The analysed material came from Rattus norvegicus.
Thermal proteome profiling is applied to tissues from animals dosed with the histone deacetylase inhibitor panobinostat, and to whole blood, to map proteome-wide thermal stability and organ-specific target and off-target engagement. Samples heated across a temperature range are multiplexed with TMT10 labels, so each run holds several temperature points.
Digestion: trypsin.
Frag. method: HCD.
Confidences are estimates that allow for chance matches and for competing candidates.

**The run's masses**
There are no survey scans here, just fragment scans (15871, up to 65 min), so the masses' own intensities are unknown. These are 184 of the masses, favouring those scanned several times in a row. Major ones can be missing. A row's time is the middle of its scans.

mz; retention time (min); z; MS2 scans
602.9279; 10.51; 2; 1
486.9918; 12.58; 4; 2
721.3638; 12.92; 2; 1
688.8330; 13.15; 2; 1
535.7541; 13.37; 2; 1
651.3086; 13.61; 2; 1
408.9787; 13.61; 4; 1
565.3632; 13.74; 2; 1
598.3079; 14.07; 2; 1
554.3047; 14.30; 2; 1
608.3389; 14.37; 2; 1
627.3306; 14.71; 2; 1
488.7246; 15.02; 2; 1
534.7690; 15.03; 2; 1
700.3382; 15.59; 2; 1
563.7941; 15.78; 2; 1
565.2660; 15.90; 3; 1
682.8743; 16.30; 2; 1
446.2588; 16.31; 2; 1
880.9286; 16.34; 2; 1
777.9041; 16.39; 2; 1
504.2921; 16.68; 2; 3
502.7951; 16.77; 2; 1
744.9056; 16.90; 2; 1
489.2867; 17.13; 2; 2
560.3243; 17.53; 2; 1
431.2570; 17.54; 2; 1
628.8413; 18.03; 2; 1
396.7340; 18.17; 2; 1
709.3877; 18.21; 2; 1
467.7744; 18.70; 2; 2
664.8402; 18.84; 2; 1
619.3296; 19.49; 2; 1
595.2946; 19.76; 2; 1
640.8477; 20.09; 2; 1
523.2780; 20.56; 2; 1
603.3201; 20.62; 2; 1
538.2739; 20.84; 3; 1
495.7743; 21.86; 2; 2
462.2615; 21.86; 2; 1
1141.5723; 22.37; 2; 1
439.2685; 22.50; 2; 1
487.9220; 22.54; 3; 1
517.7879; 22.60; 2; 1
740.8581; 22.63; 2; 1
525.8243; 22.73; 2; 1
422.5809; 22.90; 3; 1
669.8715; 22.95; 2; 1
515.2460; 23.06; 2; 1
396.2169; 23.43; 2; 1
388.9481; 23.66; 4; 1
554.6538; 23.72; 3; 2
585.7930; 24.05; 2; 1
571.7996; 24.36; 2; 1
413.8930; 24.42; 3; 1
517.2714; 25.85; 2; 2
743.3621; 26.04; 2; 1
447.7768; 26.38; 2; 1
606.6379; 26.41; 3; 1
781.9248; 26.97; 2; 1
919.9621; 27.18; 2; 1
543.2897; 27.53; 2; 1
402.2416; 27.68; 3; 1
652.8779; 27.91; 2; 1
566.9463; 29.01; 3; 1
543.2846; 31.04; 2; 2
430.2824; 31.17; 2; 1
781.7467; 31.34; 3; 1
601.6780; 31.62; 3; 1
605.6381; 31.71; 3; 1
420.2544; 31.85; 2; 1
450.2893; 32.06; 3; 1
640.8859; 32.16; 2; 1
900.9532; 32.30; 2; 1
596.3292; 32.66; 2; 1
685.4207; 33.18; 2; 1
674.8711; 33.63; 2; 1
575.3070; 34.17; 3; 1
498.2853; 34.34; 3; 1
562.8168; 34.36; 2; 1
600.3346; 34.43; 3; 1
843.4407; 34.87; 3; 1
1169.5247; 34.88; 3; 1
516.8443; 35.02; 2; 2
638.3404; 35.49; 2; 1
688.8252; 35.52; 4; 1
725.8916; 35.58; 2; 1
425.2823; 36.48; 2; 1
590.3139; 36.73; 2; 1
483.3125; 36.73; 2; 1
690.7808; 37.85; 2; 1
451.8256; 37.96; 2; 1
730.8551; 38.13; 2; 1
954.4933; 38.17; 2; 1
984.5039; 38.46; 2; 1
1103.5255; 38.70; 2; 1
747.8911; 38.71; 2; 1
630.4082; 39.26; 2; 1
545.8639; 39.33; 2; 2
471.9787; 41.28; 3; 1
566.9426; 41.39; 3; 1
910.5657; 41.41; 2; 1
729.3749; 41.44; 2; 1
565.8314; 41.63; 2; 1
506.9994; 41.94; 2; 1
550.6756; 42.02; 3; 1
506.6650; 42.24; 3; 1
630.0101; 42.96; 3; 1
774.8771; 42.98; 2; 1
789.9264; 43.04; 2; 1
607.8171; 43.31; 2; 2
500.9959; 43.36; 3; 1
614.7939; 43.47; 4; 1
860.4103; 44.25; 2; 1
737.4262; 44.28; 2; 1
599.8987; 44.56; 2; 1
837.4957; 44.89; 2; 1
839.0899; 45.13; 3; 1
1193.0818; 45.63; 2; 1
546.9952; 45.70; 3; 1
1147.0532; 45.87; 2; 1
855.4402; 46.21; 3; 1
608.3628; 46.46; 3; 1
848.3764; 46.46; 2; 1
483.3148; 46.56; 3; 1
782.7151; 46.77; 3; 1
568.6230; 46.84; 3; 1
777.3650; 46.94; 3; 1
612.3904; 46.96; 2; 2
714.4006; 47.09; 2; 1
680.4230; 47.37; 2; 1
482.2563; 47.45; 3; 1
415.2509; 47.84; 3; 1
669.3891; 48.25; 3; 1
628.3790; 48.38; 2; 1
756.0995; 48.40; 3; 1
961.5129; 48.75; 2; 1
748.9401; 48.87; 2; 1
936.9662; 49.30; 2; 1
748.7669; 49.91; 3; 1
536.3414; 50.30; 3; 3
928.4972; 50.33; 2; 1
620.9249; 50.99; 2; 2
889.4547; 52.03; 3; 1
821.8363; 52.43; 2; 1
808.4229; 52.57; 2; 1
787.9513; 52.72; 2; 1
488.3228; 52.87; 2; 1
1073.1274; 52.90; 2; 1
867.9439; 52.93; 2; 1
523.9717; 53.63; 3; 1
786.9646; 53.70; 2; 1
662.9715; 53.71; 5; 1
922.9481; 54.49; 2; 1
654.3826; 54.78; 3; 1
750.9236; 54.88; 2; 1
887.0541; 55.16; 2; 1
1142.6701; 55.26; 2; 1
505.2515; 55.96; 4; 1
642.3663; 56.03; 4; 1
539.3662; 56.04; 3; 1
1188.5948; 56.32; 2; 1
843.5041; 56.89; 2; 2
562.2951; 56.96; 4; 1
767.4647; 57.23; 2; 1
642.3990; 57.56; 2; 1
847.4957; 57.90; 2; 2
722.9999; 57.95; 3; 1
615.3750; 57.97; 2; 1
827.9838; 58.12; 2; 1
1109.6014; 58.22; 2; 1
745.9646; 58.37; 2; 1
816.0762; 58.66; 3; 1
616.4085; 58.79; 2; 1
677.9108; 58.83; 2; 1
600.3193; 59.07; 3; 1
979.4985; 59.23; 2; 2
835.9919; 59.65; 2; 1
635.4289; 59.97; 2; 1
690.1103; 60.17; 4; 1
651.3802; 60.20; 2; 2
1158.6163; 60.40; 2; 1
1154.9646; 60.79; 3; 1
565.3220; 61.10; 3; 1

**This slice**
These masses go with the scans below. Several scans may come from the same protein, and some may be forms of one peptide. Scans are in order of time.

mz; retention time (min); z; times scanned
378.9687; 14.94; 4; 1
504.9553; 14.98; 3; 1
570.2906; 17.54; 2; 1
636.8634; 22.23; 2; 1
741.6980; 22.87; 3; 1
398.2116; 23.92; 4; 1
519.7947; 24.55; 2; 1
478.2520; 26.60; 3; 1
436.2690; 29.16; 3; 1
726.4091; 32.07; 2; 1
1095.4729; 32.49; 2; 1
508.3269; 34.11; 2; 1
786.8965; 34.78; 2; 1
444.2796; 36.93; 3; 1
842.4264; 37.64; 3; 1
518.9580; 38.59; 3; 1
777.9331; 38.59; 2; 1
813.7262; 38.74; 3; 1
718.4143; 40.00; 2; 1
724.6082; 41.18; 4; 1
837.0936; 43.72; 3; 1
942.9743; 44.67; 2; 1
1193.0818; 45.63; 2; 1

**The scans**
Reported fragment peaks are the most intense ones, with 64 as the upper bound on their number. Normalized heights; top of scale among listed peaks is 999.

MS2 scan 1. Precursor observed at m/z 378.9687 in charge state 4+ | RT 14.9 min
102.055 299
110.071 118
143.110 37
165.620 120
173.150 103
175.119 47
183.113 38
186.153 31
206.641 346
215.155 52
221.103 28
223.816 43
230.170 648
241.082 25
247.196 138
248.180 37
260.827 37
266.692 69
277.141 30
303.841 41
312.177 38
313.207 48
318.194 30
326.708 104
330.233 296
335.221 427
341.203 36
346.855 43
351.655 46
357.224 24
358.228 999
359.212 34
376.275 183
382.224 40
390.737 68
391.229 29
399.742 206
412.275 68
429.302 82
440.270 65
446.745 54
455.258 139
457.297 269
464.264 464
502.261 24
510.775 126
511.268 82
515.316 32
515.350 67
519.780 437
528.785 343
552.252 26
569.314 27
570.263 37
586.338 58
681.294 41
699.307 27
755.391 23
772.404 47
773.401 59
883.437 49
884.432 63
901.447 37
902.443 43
Best match: [TMT6plex]-QVEEEHRK[TMT6plex]
Probability correct: 99%
Could also be: none close
Annotation: Imm-E at 102.055; Imm-H at 110.071; y3^3+ at 223.816; intact tag at 230.170; y2^2+ at 266.692; y3-NH3^2+ at 326.708; a1 at 330.233; y3^2+ at 335.221; b1 at 358.228; y1 at 376.275; y4-H2O^2+ at 390.737; y4-NH3^2+ at 391.229; y4^2+ at 399.742; a2 at 429.302; b2-NH3 at 440.270; y5-H2O^2+ at 455.258; b2 at 457.297; y5^2+ at 464.264; y2-NH3 at 515.350; y6-H2O^2+ at 519.780; y6^2+ at 528.785; int. EEHR at 552.252; b3-NH3 at 569.314; b3 at 586.338

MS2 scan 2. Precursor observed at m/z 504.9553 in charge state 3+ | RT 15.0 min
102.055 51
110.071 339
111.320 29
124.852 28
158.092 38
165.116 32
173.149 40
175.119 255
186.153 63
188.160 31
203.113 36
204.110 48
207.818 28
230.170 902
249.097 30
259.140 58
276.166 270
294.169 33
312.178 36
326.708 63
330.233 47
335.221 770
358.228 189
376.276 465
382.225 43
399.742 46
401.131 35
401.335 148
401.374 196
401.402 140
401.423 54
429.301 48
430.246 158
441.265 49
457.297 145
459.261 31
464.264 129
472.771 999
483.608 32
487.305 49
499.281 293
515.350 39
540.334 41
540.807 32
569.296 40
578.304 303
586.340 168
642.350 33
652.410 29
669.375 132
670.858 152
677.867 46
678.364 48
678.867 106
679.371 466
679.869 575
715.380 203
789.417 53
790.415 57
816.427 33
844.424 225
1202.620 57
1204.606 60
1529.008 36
The same neutral mass as scan 1, in a different charge state and at about the same time. The peaks in common include that scan's b1, b2, b3, y1, y3^2+, y4^2+ and y5^2+.
Best match: [TMT6plex]-QVEEEHRK[TMT6plex]
Probability correct: 99%
Could also be: none close
Annotation: Imm-E at 102.055; Imm-H at 110.071; intact tag at 230.170; y3-NH3^2+ at 326.708; a1 at 330.233; y3^2+ at 335.221; b1 at 358.228; y1 at 376.276; y4^2+ at 399.742; a2 at 429.301; b2 at 457.297; y5^2+ at 464.264; precursor-NH3^3+ at 499.281; y2-NH3 at 515.350; b7^2+ at 569.296; b3 at 586.340; y3-NH3 at 652.410; b4 at 715.380; a5 at 816.427; b5 at 844.424

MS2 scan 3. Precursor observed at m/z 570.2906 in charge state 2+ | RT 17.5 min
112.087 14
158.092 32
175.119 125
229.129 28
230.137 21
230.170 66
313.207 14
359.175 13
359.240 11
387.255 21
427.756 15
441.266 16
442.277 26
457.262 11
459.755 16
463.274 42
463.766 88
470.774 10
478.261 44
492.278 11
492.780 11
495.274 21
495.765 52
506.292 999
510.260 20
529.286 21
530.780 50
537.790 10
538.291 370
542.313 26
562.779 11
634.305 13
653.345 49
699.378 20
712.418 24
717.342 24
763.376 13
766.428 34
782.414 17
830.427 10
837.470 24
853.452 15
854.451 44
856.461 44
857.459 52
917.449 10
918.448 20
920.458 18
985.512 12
Best match: [TMT6plex]-M[Oxidation]QEM[Oxidation]IAR
Probability correct: 90%
Could also be: none close
Annotation: Imm-R-NH3 at 112.087; y1-NH3 at 158.092; y1 at 175.119; y2-NH3 at 229.129; intact tag at 230.170; y3 at 359.240; b2-CH4SO at 441.266; y4-CH4SO at 442.277; precursor-CH4SO^2+ at 538.291; b3 at 634.305; y6-CH4SO at 699.378; b4-CH4SO at 717.342; y6 at 763.376; b5-CH4SO at 830.427

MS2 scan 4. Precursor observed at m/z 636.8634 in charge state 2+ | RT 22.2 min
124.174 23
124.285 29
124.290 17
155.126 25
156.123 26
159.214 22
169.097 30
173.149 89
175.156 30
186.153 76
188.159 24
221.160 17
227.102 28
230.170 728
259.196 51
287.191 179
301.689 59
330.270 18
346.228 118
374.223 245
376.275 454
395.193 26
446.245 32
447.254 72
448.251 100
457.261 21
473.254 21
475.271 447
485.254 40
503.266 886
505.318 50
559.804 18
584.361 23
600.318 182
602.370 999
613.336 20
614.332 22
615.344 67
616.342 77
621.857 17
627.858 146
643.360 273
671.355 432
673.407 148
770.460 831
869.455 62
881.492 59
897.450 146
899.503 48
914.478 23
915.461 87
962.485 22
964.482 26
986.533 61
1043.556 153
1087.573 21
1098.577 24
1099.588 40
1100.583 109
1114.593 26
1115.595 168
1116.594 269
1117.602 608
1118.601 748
Best match: [TMT6plex]-GSEPAPEK[TMT6plex]
Probability correct: 99%
Could also be: none close
Annotation: int. PA at 169.097; int. EP at 227.102; intact tag at 230.170; a1 at 259.196; b1 at 287.191; a2 at 346.228; b2 at 374.223; y1 at 376.275; int. EPAP at 395.193; a3 at 475.271; b3-H2O at 485.254; b3 at 503.266; y2 at 505.318; y3-H2O at 584.361; b4 at 600.318; y3 at 602.370; precursor-H2O^2+ at 627.858; a5 at 643.360; b5 at 671.355; y4 at 673.407; y5 at 770.460; a7 at 869.455; y6-H2O at 881.492; b7 at 897.450; y6 at 899.503; y7 at 986.533

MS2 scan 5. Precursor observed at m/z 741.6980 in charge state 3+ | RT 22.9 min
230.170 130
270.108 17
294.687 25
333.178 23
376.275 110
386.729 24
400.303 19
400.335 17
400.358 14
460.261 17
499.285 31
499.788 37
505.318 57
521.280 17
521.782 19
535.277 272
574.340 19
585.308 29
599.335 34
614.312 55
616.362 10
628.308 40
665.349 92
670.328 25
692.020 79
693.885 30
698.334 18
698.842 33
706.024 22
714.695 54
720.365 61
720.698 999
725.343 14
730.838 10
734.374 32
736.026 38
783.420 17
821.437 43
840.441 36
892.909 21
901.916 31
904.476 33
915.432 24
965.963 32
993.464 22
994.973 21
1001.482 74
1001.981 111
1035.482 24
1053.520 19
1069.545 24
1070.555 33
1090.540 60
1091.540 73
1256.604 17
Best match: [TMT6plex]-TERPSGPDGEM[Oxidation]GVC[Carbamidomethyl]EK[TMT6plex]
Probability correct: 99%
Could also be: none close
Annotation: intact tag at 230.170; int. GPD at 270.108; y3^2+ at 333.178; y1 at 376.275; b2 at 460.261; y2 at 505.318; b8^2+ at 535.277; b3-NH3 at 599.335; b3 at 616.362; b10^2+ at 628.308; y3 at 665.349; precursor-CH4SO^3+ at 720.365; precursor-NH3^3+ at 736.026; b5-NH3 at 783.420; y5 at 821.437; b6-NH3 at 840.441; y6-CH4SO at 904.476; b8 at 1069.545; y8-CH4SO at 1090.540; y8-CH4SO isotope at 1091.540

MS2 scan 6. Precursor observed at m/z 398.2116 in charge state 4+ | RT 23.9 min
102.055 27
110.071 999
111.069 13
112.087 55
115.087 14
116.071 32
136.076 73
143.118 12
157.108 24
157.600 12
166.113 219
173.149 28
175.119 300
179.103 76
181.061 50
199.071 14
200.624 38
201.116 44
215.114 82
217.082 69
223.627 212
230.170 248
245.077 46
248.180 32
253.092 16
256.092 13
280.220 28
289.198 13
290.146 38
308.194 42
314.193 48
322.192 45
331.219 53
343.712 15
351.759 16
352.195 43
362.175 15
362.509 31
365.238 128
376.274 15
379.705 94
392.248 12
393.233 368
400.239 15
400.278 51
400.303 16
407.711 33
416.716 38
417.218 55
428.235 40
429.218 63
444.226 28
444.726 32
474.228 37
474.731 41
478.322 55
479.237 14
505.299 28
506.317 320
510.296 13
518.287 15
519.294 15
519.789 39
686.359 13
Best match: [TMT6plex]-YLHDESGLN[Deamidated]RR
Probability correct: 99%
Could also be: none close
Annotation: Imm-E at 102.055; Imm-H at 110.071; Imm-R-NH3 at 112.087; Imm-Y at 136.076; y1-H2O at 157.108; y2-NH3^2+ at 157.600; y2^2+ at 166.113; y1 at 175.119; int. ES-H2O at 199.071; y3-NH3^2+ at 215.114; int. ES at 217.082; y3^2+ at 223.627; intact tag at 230.170; int. DE at 245.077; int. HD at 253.092; y2-NH3 at 314.193; b3^2+ at 322.192; y2 at 331.219; y6^2+ at 352.195; y9^3+ at 362.175; a1 at 365.238; b4^2+ at 379.705; b1 at 393.233; y7-H2O^2+ at 407.711; y7^2+ at 416.716; y3-H2O at 428.235; y3-NH3 at 429.218; b5^2+ at 444.226; y8^2+ at 474.228; y8^2+ isotope at 474.731; a2 at 478.322; b2 at 506.317; y6-NH3 at 686.359

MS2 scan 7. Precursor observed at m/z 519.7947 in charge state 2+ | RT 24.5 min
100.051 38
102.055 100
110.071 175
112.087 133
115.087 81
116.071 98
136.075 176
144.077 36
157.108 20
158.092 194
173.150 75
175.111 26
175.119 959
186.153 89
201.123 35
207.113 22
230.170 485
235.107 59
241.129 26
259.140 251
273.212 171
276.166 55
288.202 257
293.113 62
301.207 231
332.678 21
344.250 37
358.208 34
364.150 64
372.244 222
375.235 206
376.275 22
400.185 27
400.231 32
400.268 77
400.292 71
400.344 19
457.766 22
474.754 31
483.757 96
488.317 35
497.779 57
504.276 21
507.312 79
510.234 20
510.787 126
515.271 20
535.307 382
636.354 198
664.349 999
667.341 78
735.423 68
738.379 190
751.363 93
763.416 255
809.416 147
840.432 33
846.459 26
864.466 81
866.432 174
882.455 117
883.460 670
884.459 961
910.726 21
Best match: [TMT6plex]-AAYEVTR
Probability correct: 99%
Could also be: none close
Annotation: Imm-E at 102.055; Imm-R-NH3 at 112.087; Imm-Y at 136.075; y1-H2O at 157.108; y1-NH3 at 158.092; y1 at 175.119; int. VT at 201.123; int. AY-CO at 207.113; intact tag at 230.170; int. AY at 235.107; y2-NH3 at 259.140; a1 at 273.212; y2 at 276.166; int. YE at 293.113; b1 at 301.207; a2 at 344.250; y3-NH3 at 358.208; int. AYE at 364.150; b2 at 372.244; y3 at 375.235; y4 at 504.276; a3 at 507.312; precursor-H2O^2+ at 510.787; b3 at 535.307; a4 at 636.354; b4 at 664.349; y5 at 667.341; a5 at 735.423; y6 at 738.379; b5 at 763.416; b6-H2O at 846.459; b6 at 864.466

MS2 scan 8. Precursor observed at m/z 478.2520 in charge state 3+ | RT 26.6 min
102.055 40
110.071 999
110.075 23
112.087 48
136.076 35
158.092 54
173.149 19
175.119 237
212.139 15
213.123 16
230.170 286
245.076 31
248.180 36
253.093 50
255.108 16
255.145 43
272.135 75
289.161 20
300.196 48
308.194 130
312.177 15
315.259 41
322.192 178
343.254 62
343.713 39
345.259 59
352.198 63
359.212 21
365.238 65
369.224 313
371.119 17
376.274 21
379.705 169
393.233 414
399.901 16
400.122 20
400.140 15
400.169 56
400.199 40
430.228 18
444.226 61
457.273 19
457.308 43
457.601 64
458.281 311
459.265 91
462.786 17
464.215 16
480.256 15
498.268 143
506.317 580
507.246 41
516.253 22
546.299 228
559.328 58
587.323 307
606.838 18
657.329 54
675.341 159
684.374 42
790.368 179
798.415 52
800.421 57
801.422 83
Against scan 6, the neutral mass is about 157.08 Da lighter. Recurring here: that scan's b1, b2, b3^2+, b4^2+, b5^2+ and y1.
Best match: [TMT6plex]-YLHDESGLNR
Probability correct: 99%
Could also be: none close
Annotation: Imm-E at 102.055; Imm-H at 110.071; Imm-R-NH3 at 112.087; Imm-Y at 136.076; y1-NH3 at 158.092; y1 at 175.119; intact tag at 230.170; int. DE at 245.076; int. HD at 253.093; y2-NH3 at 272.135; y2 at 289.161; b3^2+ at 322.192; a1 at 365.238; b4^2+ at 379.705; b1 at 393.233; b5^2+ at 444.226; y4 at 459.265; y8^2+ at 464.215; b2 at 506.317; b7-H2O^2+ at 507.246; b7^2+ at 516.253; y5 at 546.299; y6-H2O at 657.329; y6 at 675.341; y7 at 790.368

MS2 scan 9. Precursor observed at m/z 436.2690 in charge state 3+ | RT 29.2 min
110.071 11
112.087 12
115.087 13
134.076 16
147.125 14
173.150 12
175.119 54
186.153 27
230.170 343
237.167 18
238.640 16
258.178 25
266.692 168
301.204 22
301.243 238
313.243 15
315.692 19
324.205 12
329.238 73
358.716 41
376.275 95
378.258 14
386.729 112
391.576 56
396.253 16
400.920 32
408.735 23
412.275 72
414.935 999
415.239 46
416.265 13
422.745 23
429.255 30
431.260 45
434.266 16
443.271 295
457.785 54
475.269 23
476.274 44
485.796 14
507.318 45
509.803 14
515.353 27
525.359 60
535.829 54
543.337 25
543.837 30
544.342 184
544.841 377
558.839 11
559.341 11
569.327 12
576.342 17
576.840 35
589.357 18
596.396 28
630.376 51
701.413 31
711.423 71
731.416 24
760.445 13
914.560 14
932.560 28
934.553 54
Best match: [TMT6plex]-VM[Oxidation]LADRK[TMT6plex]
Probability correct: 99%
Could also be: none close
Annotation: Imm-R-NH3 at 112.087; intact tag at 230.170; y2-NH3^2+ at 258.178; y2^2+ at 266.692; a1 at 301.243; y3-NH3^2+ at 315.692; y3^2+ at 324.205; b1 at 329.238; y1 at 376.275; b2-CH4SO at 412.275; precursor-CH4SO^3+ at 414.935; y5^2+ at 416.265; b2 at 476.274; y2-NH3 at 515.353; b3-CH4SO at 525.359; b3 at 589.357; b4-CH4SO at 596.396; y3-NH3 at 630.376; y4-NH3 at 701.413; b5-CH4SO at 711.423; y6-CH4SO at 914.560

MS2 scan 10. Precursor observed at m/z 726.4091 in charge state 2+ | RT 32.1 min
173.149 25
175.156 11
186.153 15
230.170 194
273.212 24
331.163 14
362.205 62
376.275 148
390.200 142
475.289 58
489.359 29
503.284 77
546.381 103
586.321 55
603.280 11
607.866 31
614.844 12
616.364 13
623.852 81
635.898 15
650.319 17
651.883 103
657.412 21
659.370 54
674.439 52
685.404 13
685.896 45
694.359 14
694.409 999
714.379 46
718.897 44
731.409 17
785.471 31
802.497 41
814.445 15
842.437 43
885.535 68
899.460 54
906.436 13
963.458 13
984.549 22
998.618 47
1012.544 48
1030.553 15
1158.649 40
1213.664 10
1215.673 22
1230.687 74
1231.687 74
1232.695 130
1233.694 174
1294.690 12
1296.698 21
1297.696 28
Best match: [TMT6plex]-C[Carbamidomethyl]LM[Oxidation]QQGIK[TMT6plex]
Probability correct: 99%
Could also be: none close
Annotation: intact tag at 230.170; a1 at 362.205; y1 at 376.275; b1 at 390.200; a2 at 475.289; y2 at 489.359; b2 at 503.284; y3 at 546.381; b3-CH4SO at 586.321; b3 at 650.319; y4-NH3 at 657.412; y4 at 674.439; precursor-CH4SO^2+ at 694.409; b4-CH4SO at 714.379; y5-NH3 at 785.471; y5 at 802.497; b5-CH4SO at 842.437; y6-CH4SO at 885.535; b6-CH4SO at 899.460; b5 at 906.436; b6 at 963.458; y7-CH4SO at 998.618; b7-CH4SO at 1012.544

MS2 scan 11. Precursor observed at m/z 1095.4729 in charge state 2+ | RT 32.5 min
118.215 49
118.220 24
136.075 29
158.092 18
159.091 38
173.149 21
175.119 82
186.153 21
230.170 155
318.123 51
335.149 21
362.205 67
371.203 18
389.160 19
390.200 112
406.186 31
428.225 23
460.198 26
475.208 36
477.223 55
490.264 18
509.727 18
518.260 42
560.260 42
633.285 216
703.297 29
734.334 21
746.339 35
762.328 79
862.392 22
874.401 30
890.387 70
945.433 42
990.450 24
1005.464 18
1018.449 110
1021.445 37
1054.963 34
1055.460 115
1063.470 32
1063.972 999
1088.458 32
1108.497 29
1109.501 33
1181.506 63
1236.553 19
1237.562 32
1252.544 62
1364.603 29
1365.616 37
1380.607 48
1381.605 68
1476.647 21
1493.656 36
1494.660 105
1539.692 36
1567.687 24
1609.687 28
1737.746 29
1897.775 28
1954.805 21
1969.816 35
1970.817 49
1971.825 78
Best match: [TMT6plex]-C[Carbamidomethyl]QDEQQYAQWM[Oxidation]AAC[Carbamidomethyl]R
Probability correct: 99%
Could also be: none close
Annotation: Imm-Y at 136.075; y1-NH3 at 158.092; Imm-W at 159.091; y1 at 175.119; intact tag at 230.170; y2-NH3 at 318.123; y2 at 335.149; a1 at 362.205; y3-NH3 at 389.160; b1 at 390.200; y3 at 406.186; y4-NH3 at 460.198; y4 at 477.223; a2 at 490.264; b2 at 518.260; y5-CH4SO at 560.260; b3 at 633.285; a4 at 734.334; y6-CH4SO at 746.339; b4 at 762.328; a5 at 862.392; y7-CH4SO at 874.401; b5 at 890.387; y8-CH4SO at 945.433; a6 at 990.450; b6 at 1018.449; precursor-CH4SO^2+ at 1063.470; y9-CH4SO at 1108.497; y9-CH4SO isotope at 1109.501; b7 at 1181.506; y10-CH4SO at 1236.553; b8 at 1252.544; b9 at 1380.607; b9 isotope at 1381.605; y12-CH4SO at 1493.656

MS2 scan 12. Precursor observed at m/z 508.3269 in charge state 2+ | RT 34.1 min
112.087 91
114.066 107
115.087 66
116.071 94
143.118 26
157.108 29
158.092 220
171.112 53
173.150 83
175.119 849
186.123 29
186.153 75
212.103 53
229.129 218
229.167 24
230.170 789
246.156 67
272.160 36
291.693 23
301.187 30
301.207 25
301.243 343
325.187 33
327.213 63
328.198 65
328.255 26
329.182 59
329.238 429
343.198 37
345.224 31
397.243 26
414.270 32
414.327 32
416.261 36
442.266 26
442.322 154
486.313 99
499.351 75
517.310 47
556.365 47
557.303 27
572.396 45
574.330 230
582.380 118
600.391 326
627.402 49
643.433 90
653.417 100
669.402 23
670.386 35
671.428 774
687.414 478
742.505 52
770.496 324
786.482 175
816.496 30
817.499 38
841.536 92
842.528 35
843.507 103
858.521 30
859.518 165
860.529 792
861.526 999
Best match: [TMT6plex]-VIGTAVAR
Probability correct: 99%
Could also be: none close
Annotation: Imm-R-NH3 at 112.087; int. IG-CO at 143.118; y1-H2O at 157.108; y1-NH3 at 158.092; int. IG at 171.112; y1 at 175.119; y2-NH3 at 229.129; intact tag at 230.170; y2 at 246.156; int. IGT at 272.160; a1 at 301.243; y3-H2O at 327.213; y3-NH3 at 328.198; int. GTAV at 329.182; b1 at 329.238; int. IGTA at 343.198; y3 at 345.224; a2 at 414.327; y4 at 416.261; b2 at 442.322; y5 at 517.310; y6-NH3 at 557.303; a4 at 572.396; y6 at 574.330; b4-H2O at 582.380; b4 at 600.391; a5 at 643.433; b5-H2O at 653.417; y7-H2O at 669.402; y7-NH3 at 670.386; b5 at 671.428; y7 at 687.414; a6 at 742.505; b6 at 770.496; b7 at 841.536

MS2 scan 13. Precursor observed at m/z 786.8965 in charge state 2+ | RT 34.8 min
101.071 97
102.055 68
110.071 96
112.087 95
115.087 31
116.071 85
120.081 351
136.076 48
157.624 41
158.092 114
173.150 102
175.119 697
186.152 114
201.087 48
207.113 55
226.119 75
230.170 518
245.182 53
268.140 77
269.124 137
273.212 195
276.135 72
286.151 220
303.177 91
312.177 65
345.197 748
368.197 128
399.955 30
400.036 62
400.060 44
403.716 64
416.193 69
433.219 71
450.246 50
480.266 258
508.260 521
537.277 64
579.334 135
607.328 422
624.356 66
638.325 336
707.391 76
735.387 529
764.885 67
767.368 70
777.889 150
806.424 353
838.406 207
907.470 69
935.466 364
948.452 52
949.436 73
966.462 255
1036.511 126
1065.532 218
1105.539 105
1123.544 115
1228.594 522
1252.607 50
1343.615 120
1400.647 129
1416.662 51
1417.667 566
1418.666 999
Best match: [TMT6plex]-DYVQAETSFQR
Probability correct: 99%
Could also be: none close
Annotation: Imm-Q at 101.071; Imm-E at 102.055; Imm-R-NH3 at 112.087; Imm-F at 120.081; Imm-Y at 136.076; y1-NH3 at 158.092; y1 at 175.119; int. AE at 201.087; intact tag at 230.170; int. FQ at 276.135; y2-NH3 at 286.151; y2 at 303.177; b1 at 345.197; y3-NH3 at 433.219; y3 at 450.246; a2 at 480.266; b2 at 508.260; y4 at 537.277; a3 at 579.334; b3 at 607.328; y5 at 638.325; a4 at 707.391; b4 at 735.387; y6 at 767.368; precursor-H2O^2+ at 777.889; b5 at 806.424; y7 at 838.406; a6 at 907.470; b6 at 935.466; y8-H2O at 948.452; y8-NH3 at 949.436; y8 at 966.462; b7 at 1036.511; y9 at 1065.532; b8-H2O at 1105.539; b8 at 1123.544; y10 at 1228.594; b9-H2O at 1252.607

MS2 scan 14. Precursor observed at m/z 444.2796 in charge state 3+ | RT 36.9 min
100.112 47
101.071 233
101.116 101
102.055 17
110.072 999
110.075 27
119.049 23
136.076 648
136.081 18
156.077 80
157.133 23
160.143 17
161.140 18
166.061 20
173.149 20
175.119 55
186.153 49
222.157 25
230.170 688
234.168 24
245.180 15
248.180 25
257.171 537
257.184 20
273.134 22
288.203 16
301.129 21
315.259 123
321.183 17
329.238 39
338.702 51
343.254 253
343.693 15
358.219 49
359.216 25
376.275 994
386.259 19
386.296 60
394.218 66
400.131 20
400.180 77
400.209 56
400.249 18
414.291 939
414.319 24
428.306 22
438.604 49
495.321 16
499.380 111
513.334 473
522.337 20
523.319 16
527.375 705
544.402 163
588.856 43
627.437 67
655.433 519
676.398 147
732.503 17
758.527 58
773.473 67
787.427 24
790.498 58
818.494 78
Best match: [TMT6plex]-IALQYHK[TMT6plex]
Probability correct: 99%
Could also be: none close
Annotation: Imm-Q at 101.071; Imm-H at 110.072; Imm-Y at 136.076; intact tag at 230.170; y2^2+ at 257.171; int. YH-CO at 273.134; int. YH at 301.129; a1 at 315.259; y3^2+ at 338.702; b1 at 343.254; y1 at 376.275; a2 at 386.296; y4-NH3^2+ at 394.218; b2 at 414.291; precursor-NH3^3+ at 438.604; y2-H2O at 495.321; a3 at 499.380; y2 at 513.334; b3 at 527.375; a4 at 627.437; b4 at 655.433; y3 at 676.398; y4-NH3 at 787.427; a5 at 790.498; b5 at 818.494

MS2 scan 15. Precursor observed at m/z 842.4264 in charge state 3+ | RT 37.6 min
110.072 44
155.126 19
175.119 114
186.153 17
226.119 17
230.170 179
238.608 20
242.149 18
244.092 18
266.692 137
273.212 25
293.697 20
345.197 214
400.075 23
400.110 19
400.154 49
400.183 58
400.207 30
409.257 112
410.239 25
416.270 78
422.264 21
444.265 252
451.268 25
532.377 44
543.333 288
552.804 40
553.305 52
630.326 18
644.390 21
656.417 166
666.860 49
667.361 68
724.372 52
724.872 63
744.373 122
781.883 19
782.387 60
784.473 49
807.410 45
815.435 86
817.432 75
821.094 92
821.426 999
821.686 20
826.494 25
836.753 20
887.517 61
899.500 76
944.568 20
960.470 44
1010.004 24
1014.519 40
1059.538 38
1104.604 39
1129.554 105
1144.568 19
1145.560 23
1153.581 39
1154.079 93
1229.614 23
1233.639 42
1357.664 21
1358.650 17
Best match: [TMT6plex]-DVVIQDDDVEC[Carbamidomethyl]TM[Oxidation]VEK[TMT6plex]R
Probability correct: 99%
Could also be: none close
Annotation: y1 at 175.119; intact tag at 230.170; y2^2+ at 266.692; b1 at 345.197; a2 at 416.270; b2 at 444.265; y2 at 532.377; b3 at 543.333; y3-NH3 at 644.390; b4 at 656.417; b5 at 784.473; precursor-CH4SO^3+ at 821.094; precursor-NH3^3+ at 836.753; b6 at 899.500; y6-CH4SO at 944.568; b7 at 1014.519; y7-CH4SO at 1104.604; b8 at 1129.554; y8-CH4SO at 1233.639; b10 at 1357.664

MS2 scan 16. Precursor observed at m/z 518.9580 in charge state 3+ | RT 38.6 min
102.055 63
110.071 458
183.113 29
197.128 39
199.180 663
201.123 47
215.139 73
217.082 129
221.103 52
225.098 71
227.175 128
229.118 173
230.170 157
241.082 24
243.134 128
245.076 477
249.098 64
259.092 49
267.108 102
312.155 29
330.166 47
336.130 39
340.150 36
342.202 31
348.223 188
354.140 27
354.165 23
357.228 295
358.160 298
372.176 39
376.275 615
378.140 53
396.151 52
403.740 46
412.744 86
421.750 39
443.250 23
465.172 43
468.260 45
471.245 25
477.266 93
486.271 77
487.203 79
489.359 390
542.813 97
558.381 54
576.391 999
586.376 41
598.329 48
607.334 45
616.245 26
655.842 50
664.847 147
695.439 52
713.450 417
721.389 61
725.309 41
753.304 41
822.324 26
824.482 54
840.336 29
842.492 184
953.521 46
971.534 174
Best match: ILDEIEEHSIK[TMT6plex]
Probability correct: 99%
Could also be: none close
Annotation: Imm-E at 102.055; Imm-H at 110.071; int. SI-H2O at 183.113; a2 at 199.180; int. SI at 201.123; int. EI-CO at 215.139; int. DE-CO at 217.082; int. HS at 225.098; b2 at 227.175; int. LD at 229.118; intact tag at 230.170; int. EE-H2O at 241.082; int. EI at 243.134; int. DE at 245.076; int. EH-H2O at 249.098; int. EE at 259.092; int. EH at 267.108; int. EHS-H2O at 336.130; int. LDE-H2O at 340.150; b3 at 342.202; y4-H2O^2+ at 348.223; int. EHS at 354.140; int. EIE-H2O at 354.165; y4^2+ at 357.228; int. LDE at 358.160; int. EIE at 372.176; y1 at 376.275; int. EEH-H2O at 378.140; int. EEH at 396.151; y5-H2O^2+ at 412.744; y5^2+ at 421.750; a4 at 443.250; b4 at 471.245; y6-H2O^2+ at 477.266; y6^2+ at 486.271; int. DEIE at 487.203; y2 at 489.359; y7^2+ at 542.813; y3-H2O at 558.381; y3 at 576.391; y8-H2O^2+ at 598.329; y8^2+ at 607.334; y9-H2O^2+ at 655.842; y9^2+ at 664.847; y4-H2O at 695.439; y4 at 713.450; y10^2+ at 721.389; y5-H2O at 824.482; y5 at 842.492; y6-H2O at 953.521; y6 at 971.534

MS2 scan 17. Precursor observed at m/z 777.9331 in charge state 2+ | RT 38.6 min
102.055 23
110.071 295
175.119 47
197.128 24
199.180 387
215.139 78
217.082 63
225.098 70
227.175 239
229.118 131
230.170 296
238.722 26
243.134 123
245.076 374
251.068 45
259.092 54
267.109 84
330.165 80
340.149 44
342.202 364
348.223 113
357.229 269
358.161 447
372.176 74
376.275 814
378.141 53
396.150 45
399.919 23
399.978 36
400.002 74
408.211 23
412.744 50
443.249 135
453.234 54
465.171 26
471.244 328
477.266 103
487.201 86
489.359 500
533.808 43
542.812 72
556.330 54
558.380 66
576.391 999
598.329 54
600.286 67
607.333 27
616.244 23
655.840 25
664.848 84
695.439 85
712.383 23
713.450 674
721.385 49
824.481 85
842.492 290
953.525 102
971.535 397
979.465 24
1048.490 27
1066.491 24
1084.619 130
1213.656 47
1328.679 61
Same neutral mass as scan 16, in a different charge state and at about the same time. The peaks in common include that scan's y3, y4, y5, y6, y7^2+, y8^2+, y9^2+ and y10^2+.
Best match: ILDEIEEHSIK[TMT6plex]
Probability correct: 99%
Could also be: none close
Annotation: Imm-E at 102.055; Imm-H at 110.071; a2 at 199.180; int. EI-CO at 215.139; int. DE-CO at 217.082; int. HS at 225.098; b2 at 227.175; int. LD at 229.118; intact tag at 230.170; int. EI at 243.134; int. DE at 245.076; int. EE at 259.092; int. EH at 267.109; int. LDE-H2O at 340.149; b3 at 342.202; int. LDE at 358.161; int. EIE at 372.176; y1 at 376.275; int. EEH-H2O at 378.141; int. EEH at 396.150; y5-H2O^2+ at 412.744; a4 at 443.249; b4-H2O at 453.234; b4 at 471.244; y6-H2O^2+ at 477.266; int. DEIE at 487.201; y2 at 489.359; y7-H2O^2+ at 533.808; y7^2+ at 542.812; y3-H2O at 558.380; y3 at 576.391; y8-H2O^2+ at 598.329; y8^2+ at 607.333; y9-H2O^2+ at 655.840; y9^2+ at 664.848; y4-H2O at 695.439; y10-H2O^2+ at 712.383; y4 at 713.450; y10^2+ at 721.385; y5-H2O at 824.481; y5 at 842.492; y6-H2O at 953.525; y6 at 971.535; b8 at 979.465; b9-H2O at 1048.490; y7 at 1084.619; y8 at 1213.656; y9 at 1328.679

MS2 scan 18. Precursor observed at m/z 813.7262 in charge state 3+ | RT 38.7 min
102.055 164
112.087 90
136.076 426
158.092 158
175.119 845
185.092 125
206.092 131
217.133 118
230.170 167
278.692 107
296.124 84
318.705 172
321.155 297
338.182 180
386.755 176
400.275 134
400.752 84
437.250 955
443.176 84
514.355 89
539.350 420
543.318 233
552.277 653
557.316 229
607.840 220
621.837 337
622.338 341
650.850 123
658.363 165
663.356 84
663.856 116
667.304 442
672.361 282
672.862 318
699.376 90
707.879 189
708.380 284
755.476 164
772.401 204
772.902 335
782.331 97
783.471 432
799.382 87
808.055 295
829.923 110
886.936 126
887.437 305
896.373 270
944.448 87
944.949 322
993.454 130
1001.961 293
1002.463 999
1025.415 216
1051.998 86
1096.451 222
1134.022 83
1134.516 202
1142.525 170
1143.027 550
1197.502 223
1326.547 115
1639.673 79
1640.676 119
Best match: [TMT6plex]-GIRPFPSEETAENDDDVYR
Probability correct: 99%
Could also be: none close
Annotation: Imm-E at 102.055; Imm-R-NH3 at 112.087; Imm-Y at 136.076; y1-NH3 at 158.092; y1 at 175.119; int. PS at 185.092; intact tag at 230.170; b3^2+ at 278.692; b4-NH3^2+ at 318.705; y2-NH3 at 321.155; y2 at 338.182; b2 at 400.275; b5^2+ at 400.752; y3 at 437.250; int. PSEE at 443.176; b3-NH3 at 539.350; y4 at 552.277; b8^2+ at 557.316; b9^2+ at 621.837; b9^2+ isotope at 622.338; b10-H2O^2+ at 663.356; b10-H2O^2+ isotope at 663.856; y5 at 667.304; b10^2+ at 672.361; b10^2+ isotope at 672.862; b11^2+ at 707.879; b11^2+ isotope at 708.380; b12^2+ at 772.401; b12^2+ isotope at 772.902; y6 at 782.331; b5-NH3 at 783.471; precursor-NH3^3+ at 808.055; b14^2+ at 886.936; y7 at 896.373; b15^2+ at 944.448; b16-NH3^2+ at 993.454; b16^2+ at 1001.961; y8 at 1025.415; y9 at 1096.451; y10 at 1197.502; y11 at 1326.547; y14 at 1639.673; y14 isotope at 1640.676

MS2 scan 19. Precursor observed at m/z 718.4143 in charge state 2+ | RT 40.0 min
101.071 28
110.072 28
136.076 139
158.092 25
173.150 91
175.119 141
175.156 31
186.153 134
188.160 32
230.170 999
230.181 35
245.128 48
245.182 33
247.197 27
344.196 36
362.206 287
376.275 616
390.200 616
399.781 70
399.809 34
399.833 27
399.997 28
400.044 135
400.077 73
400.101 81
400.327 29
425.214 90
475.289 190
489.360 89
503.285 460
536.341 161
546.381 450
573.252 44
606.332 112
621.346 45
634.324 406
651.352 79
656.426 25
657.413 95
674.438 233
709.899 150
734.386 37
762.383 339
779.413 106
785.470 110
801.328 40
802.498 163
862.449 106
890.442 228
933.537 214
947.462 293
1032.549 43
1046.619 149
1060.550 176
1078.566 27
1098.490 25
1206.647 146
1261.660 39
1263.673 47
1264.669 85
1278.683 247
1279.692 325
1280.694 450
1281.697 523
Against scan 10, the neutral mass is about 15.99 Da lighter. The peaks in common include that scan's b1, b2, y1, y2, y3, y4 and y5. Shifted by that mass: that scan's b3 to 634.324, b5 to 890.442, b6 to 947.462.
Best match: [TMT6plex]-C[Carbamidomethyl]LMQQGIK[TMT6plex]
Probability correct: 99%
Could also be: none close
Annotation: Imm-Q at 101.071; intact tag at 230.170; a1 at 362.206; y1 at 376.275; b1 at 390.200; a2 at 475.289; y2 at 489.360; b2 at 503.285; y3 at 546.381; a3 at 606.332; b3 at 634.324; y4-H2O at 656.426; y4-NH3 at 657.413; y4 at 674.438; precursor-NH3^2+ at 709.899; a4 at 734.386; b4 at 762.383; y5-NH3 at 785.470; y5 at 802.498; a5 at 862.449; b5 at 890.442; y6 at 933.537; b6 at 947.462; a7 at 1032.549; y7 at 1046.619; b7 at 1060.550

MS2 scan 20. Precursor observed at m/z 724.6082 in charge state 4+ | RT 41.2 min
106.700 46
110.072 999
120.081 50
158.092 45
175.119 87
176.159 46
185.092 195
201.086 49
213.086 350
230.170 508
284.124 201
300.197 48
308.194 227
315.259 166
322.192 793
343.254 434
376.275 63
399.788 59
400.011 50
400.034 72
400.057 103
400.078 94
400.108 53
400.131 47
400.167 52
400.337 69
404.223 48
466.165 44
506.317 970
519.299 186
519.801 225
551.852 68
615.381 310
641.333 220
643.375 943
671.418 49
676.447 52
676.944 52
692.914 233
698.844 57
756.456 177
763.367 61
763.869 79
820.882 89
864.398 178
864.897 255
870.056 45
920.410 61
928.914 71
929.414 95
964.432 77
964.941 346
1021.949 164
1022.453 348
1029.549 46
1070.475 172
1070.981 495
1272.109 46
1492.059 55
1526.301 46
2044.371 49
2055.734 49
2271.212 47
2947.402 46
Best match: [TMT6plex]-IYHLPDAESDEDEDFK[TMT6plex]EQTR
Probability correct: 99%
Could also be: none close
Annotation: Imm-H at 110.072; Imm-F at 120.081; y1-NH3 at 158.092; y1 at 175.119; int. PD-CO at 185.092; int. AE at 201.086; int. PD at 213.086; intact tag at 230.170; int. PDA at 284.124; a1 at 315.259; b3^2+ at 322.192; b1 at 343.254; y3 at 404.223; b2 at 506.317; y6^2+ at 519.299; y6^2+ isotope at 519.801; a3 at 615.381; y8^2+ at 641.333; b3 at 643.375; y9^2+ at 698.844; b4 at 756.456; y10^2+ at 763.367; y10^2+ isotope at 763.869; y11^2+ at 820.882; y12^2+ at 864.398; y12^2+ isotope at 864.897; y13-NH3^2+ at 920.410; y13^2+ at 928.914; y13^2+ isotope at 929.414; y14^2+ at 964.432; y15^2+ at 1021.949; y15^2+ isotope at 1022.453; y16^2+ at 1070.475

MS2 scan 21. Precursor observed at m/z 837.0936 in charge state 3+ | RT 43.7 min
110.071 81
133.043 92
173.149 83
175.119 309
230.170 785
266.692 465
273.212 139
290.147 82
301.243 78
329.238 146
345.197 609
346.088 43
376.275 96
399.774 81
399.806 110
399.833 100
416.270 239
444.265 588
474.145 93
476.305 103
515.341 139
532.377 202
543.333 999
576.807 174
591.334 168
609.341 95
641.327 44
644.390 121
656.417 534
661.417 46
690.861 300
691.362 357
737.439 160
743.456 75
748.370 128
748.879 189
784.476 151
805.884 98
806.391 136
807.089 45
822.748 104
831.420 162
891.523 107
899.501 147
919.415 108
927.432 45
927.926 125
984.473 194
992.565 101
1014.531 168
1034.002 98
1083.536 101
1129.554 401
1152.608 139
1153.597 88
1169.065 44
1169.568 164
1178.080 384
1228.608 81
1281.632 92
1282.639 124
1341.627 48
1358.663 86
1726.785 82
Compared with scan 15, the neutral mass is about 16.00 Da lighter. Shared peaks include that scan's b4, b5, b6, b7, b8, y1, y2 and y2^2+.
Best match: [TMT6plex]-DVVIQDDDVEC[Carbamidomethyl]TMVEK[TMT6plex]R
Probability correct: 99%
Could also be: none close
Annotation: Imm-C(cam) at 133.043; y1 at 175.119; intact tag at 230.170; y2^2+ at 266.692; b1 at 345.197; int. DDD at 346.088; a2 at 416.270; b2 at 444.265; int. QDDD at 474.145; a3 at 515.341; y2 at 532.377; b3 at 543.333; y7^2+ at 576.807; y8^2+ at 641.327; y3-NH3 at 644.390; b4 at 656.417; y3 at 661.417; y9^2+ at 690.861; y9^2+ isotope at 691.362; y4-NH3 at 743.456; y10^2+ at 748.370; b5 at 784.476; y11^2+ at 805.884; y11^2+ isotope at 806.391; precursor-NH3^3+ at 831.420; y5 at 891.523; b6 at 899.501; y13^2+ at 927.432; b7 at 1014.531; b8 at 1129.554; y7 at 1152.608

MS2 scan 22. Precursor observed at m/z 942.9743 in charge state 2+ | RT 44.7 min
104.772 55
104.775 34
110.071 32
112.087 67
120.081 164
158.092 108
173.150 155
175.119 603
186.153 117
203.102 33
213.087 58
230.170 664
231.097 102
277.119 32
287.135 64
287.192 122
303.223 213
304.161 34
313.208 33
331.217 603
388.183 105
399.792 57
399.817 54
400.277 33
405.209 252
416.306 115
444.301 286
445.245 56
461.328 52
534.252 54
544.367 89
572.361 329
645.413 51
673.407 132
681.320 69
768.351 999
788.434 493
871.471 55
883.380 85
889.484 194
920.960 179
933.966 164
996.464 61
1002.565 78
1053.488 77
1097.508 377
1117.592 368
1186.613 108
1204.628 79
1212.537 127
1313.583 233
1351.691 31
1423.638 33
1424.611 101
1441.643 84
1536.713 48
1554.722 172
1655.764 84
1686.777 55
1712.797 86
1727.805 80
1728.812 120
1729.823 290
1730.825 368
Best match: [TMT6plex]-TLQTDTIDSFETER
Probability correct: 99%
Could also be: none close
Annotation: Imm-R-NH3 at 112.087; Imm-F at 120.081; y1-NH3 at 158.092; y1 at 175.119; int. ET-CO at 203.102; int. ET-H2O at 213.087; intact tag at 230.170; int. ET at 231.097; int. FE at 277.119; y2-NH3 at 287.135; a1 at 303.223; y2 at 304.161; b1 at 331.217; y3-NH3 at 388.183; y3 at 405.209; a2 at 416.306; b2 at 444.301; y4 at 534.252; a3 at 544.367; b3 at 572.361; a4 at 645.413; b4 at 673.407; y5 at 681.320; y6 at 768.351; b5 at 788.434; b6-H2O at 871.471; y7 at 883.380; b6 at 889.484; precursor-H2O^2+ at 933.966; y8 at 996.464; b7 at 1002.565; y9 at 1097.508; b8 at 1117.592; b9-H2O at 1186.613; b9 at 1204.628; y10 at 1212.537; y11 at 1313.583; b10 at 1351.691; y12-H2O at 1423.638; y12-NH3 at 1424.611; y12 at 1441.643; y13-H2O at 1536.713; y13 at 1554.722

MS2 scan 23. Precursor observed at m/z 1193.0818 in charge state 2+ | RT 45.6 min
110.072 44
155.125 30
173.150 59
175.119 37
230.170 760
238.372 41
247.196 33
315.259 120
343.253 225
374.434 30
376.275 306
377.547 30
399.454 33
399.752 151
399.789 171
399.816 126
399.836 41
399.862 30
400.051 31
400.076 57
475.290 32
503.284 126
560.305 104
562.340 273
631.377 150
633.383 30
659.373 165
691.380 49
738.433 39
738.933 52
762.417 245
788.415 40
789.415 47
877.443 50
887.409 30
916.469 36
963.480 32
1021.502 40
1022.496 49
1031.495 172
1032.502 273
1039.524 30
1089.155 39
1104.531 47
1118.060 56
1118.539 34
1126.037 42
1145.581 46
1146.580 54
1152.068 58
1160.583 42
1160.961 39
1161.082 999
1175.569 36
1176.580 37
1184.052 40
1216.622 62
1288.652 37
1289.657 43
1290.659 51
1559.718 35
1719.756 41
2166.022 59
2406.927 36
Best match: [TMT6plex]-LC[Carbamidomethyl]GVEQDLAM[Oxidation]GSDAEGEK[TMT6plex] via the M+2 peak
Probability correct: 99%
Could also be: none close
Annotation: intact tag at 230.170; a1 at 315.259; b1 at 343.253; y1 at 376.275; a2 at 475.290; b2 at 503.284; b3 at 560.305; y3 at 562.340; a4 at 631.377; b4 at 659.373; y4 at 691.380; y5 at 762.417; b5 at 788.415; b5 isotope at 789.415; y6 at 877.443; b6 at 916.469; y8 at 1021.502; y8 isotope at 1022.496; b7 at 1031.495; b7 isotope at 1032.502; y9-CH4SO at 1104.531; y10-CH4SO at 1175.569; y10-CH4SO isotope at 1176.580; y11-CH4SO at 1288.652; y11-CH4SO isotope at 1289.657; y11-CH4SO 2nd isotope at 1290.659

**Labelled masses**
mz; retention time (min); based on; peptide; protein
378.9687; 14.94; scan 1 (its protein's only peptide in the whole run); [TMT6plex]-QVEEEHRK[TMT6plex]; Golim4 (rests on one peptide)
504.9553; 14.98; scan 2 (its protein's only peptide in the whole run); [TMT6plex]-QVEEEHRK[TMT6plex]; Golim4 (rests on one peptide)
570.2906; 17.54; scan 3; [TMT6plex]-M[Oxidation]QEM[Oxidation]IAR; Septin2
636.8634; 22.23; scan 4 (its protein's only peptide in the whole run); [TMT6plex]-GSEPAPEK[TMT6plex]; Smap2 (rests on one peptide)
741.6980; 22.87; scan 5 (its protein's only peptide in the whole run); [TMT6plex]-TERPSGPDGEM[Oxidation]GVC[Carbamidomethyl]EK[TMT6plex]; Trim27 (rests on one peptide)
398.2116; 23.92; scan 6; [TMT6plex]-YLHDESGLN[Deamidated]RR; Septin2
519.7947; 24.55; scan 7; [TMT6plex]-AAYEVTR; Stxbp2
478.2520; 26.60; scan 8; [TMT6plex]-YLHDESGLNR; Septin2
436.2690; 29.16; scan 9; [TMT6plex]-VM[Oxidation]LADRK[TMT6plex]; Prkca
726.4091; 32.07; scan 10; [TMT6plex]-C[Carbamidomethyl]LM[Oxidation]QQGIK[TMT6plex]; Fermt3
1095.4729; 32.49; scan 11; [TMT6plex]-C[Carbamidomethyl]QDEQQYAQWM[Oxidation]AAC[Carbamidomethyl]R; Fermt3
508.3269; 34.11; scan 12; [TMT6plex]-VIGTAVAR; Vav2
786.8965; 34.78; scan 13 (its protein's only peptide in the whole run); [TMT6plex]-DYVQAETSFQR; Skic3 (rests on one peptide)
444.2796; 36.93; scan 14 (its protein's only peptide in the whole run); [TMT6plex]-IALQYHK[TMT6plex]; L3hypdh (rests on one peptide)
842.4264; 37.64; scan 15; [TMT6plex]-DVVIQDDDVEC[Carbamidomethyl]TM[Oxidation]VEK[TMT6plex]R; Prkca (or a close relative)
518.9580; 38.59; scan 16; ILDEIEEHSIK[TMT6plex]; Septin2
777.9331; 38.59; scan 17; ILDEIEEHSIK[TMT6plex]; Septin2
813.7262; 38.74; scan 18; [TMT6plex]-GIRPFPSEETAENDDDVYR; Vav2
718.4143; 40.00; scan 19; [TMT6plex]-C[Carbamidomethyl]LMQQGIK[TMT6plex]; Fermt3
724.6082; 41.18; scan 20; [TMT6plex]-IYHLPDAESDEDEDFK[TMT6plex]EQTR; Septin2
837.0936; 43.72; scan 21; [TMT6plex]-DVVIQDDDVEC[Carbamidomethyl]TMVEK[TMT6plex]R; Prkca (or a close relative)
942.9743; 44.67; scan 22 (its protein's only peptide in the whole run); [TMT6plex]-TLQTDTIDSFETER; Rb1 (rests on one peptide)
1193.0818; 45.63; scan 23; [TMT6plex]-LC[Carbamidomethyl]GVEQDLAM[Oxidation]GSDAEGEK[TMT6plex] via the M+2 peak; Stxbp2

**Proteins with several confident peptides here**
- Scans 3, 6, 8, 16, 17 and 20: 5 peptides of Septin-2 (Septin2, Q91Y81). These scans cover residues 129-139, 199-229 and 332-338 of its 361 residues.
- Scans 7 and 23: 2 peptides of Syntaxin-binding protein 2 (Stxbp2, Q62753). These scans cover residues 364-381 and 550-556 of its 594 residues.
- Scans 9, 15 and 21: 2 peptides of Protein kinase C alpha type (Prkca, P05696). These scans cover residues 353-359 and 373-389 of its 672 residues. 1 of the peptides could also come from a close relative.
- Scans 10, 11 and 19: 2 peptides of FERM domain containing kindlin 3 (Fermt3, B2GVB9). These scans cover residues 235-242 and 435-449 of its 665 residues.
- Scans 12 and 18: 2 peptides of Vav guanine nucleotide exchange factor 2 (Vav2, A0ABK0LN59). These scans cover residues 125-143 and 817-824 of its 878 residues.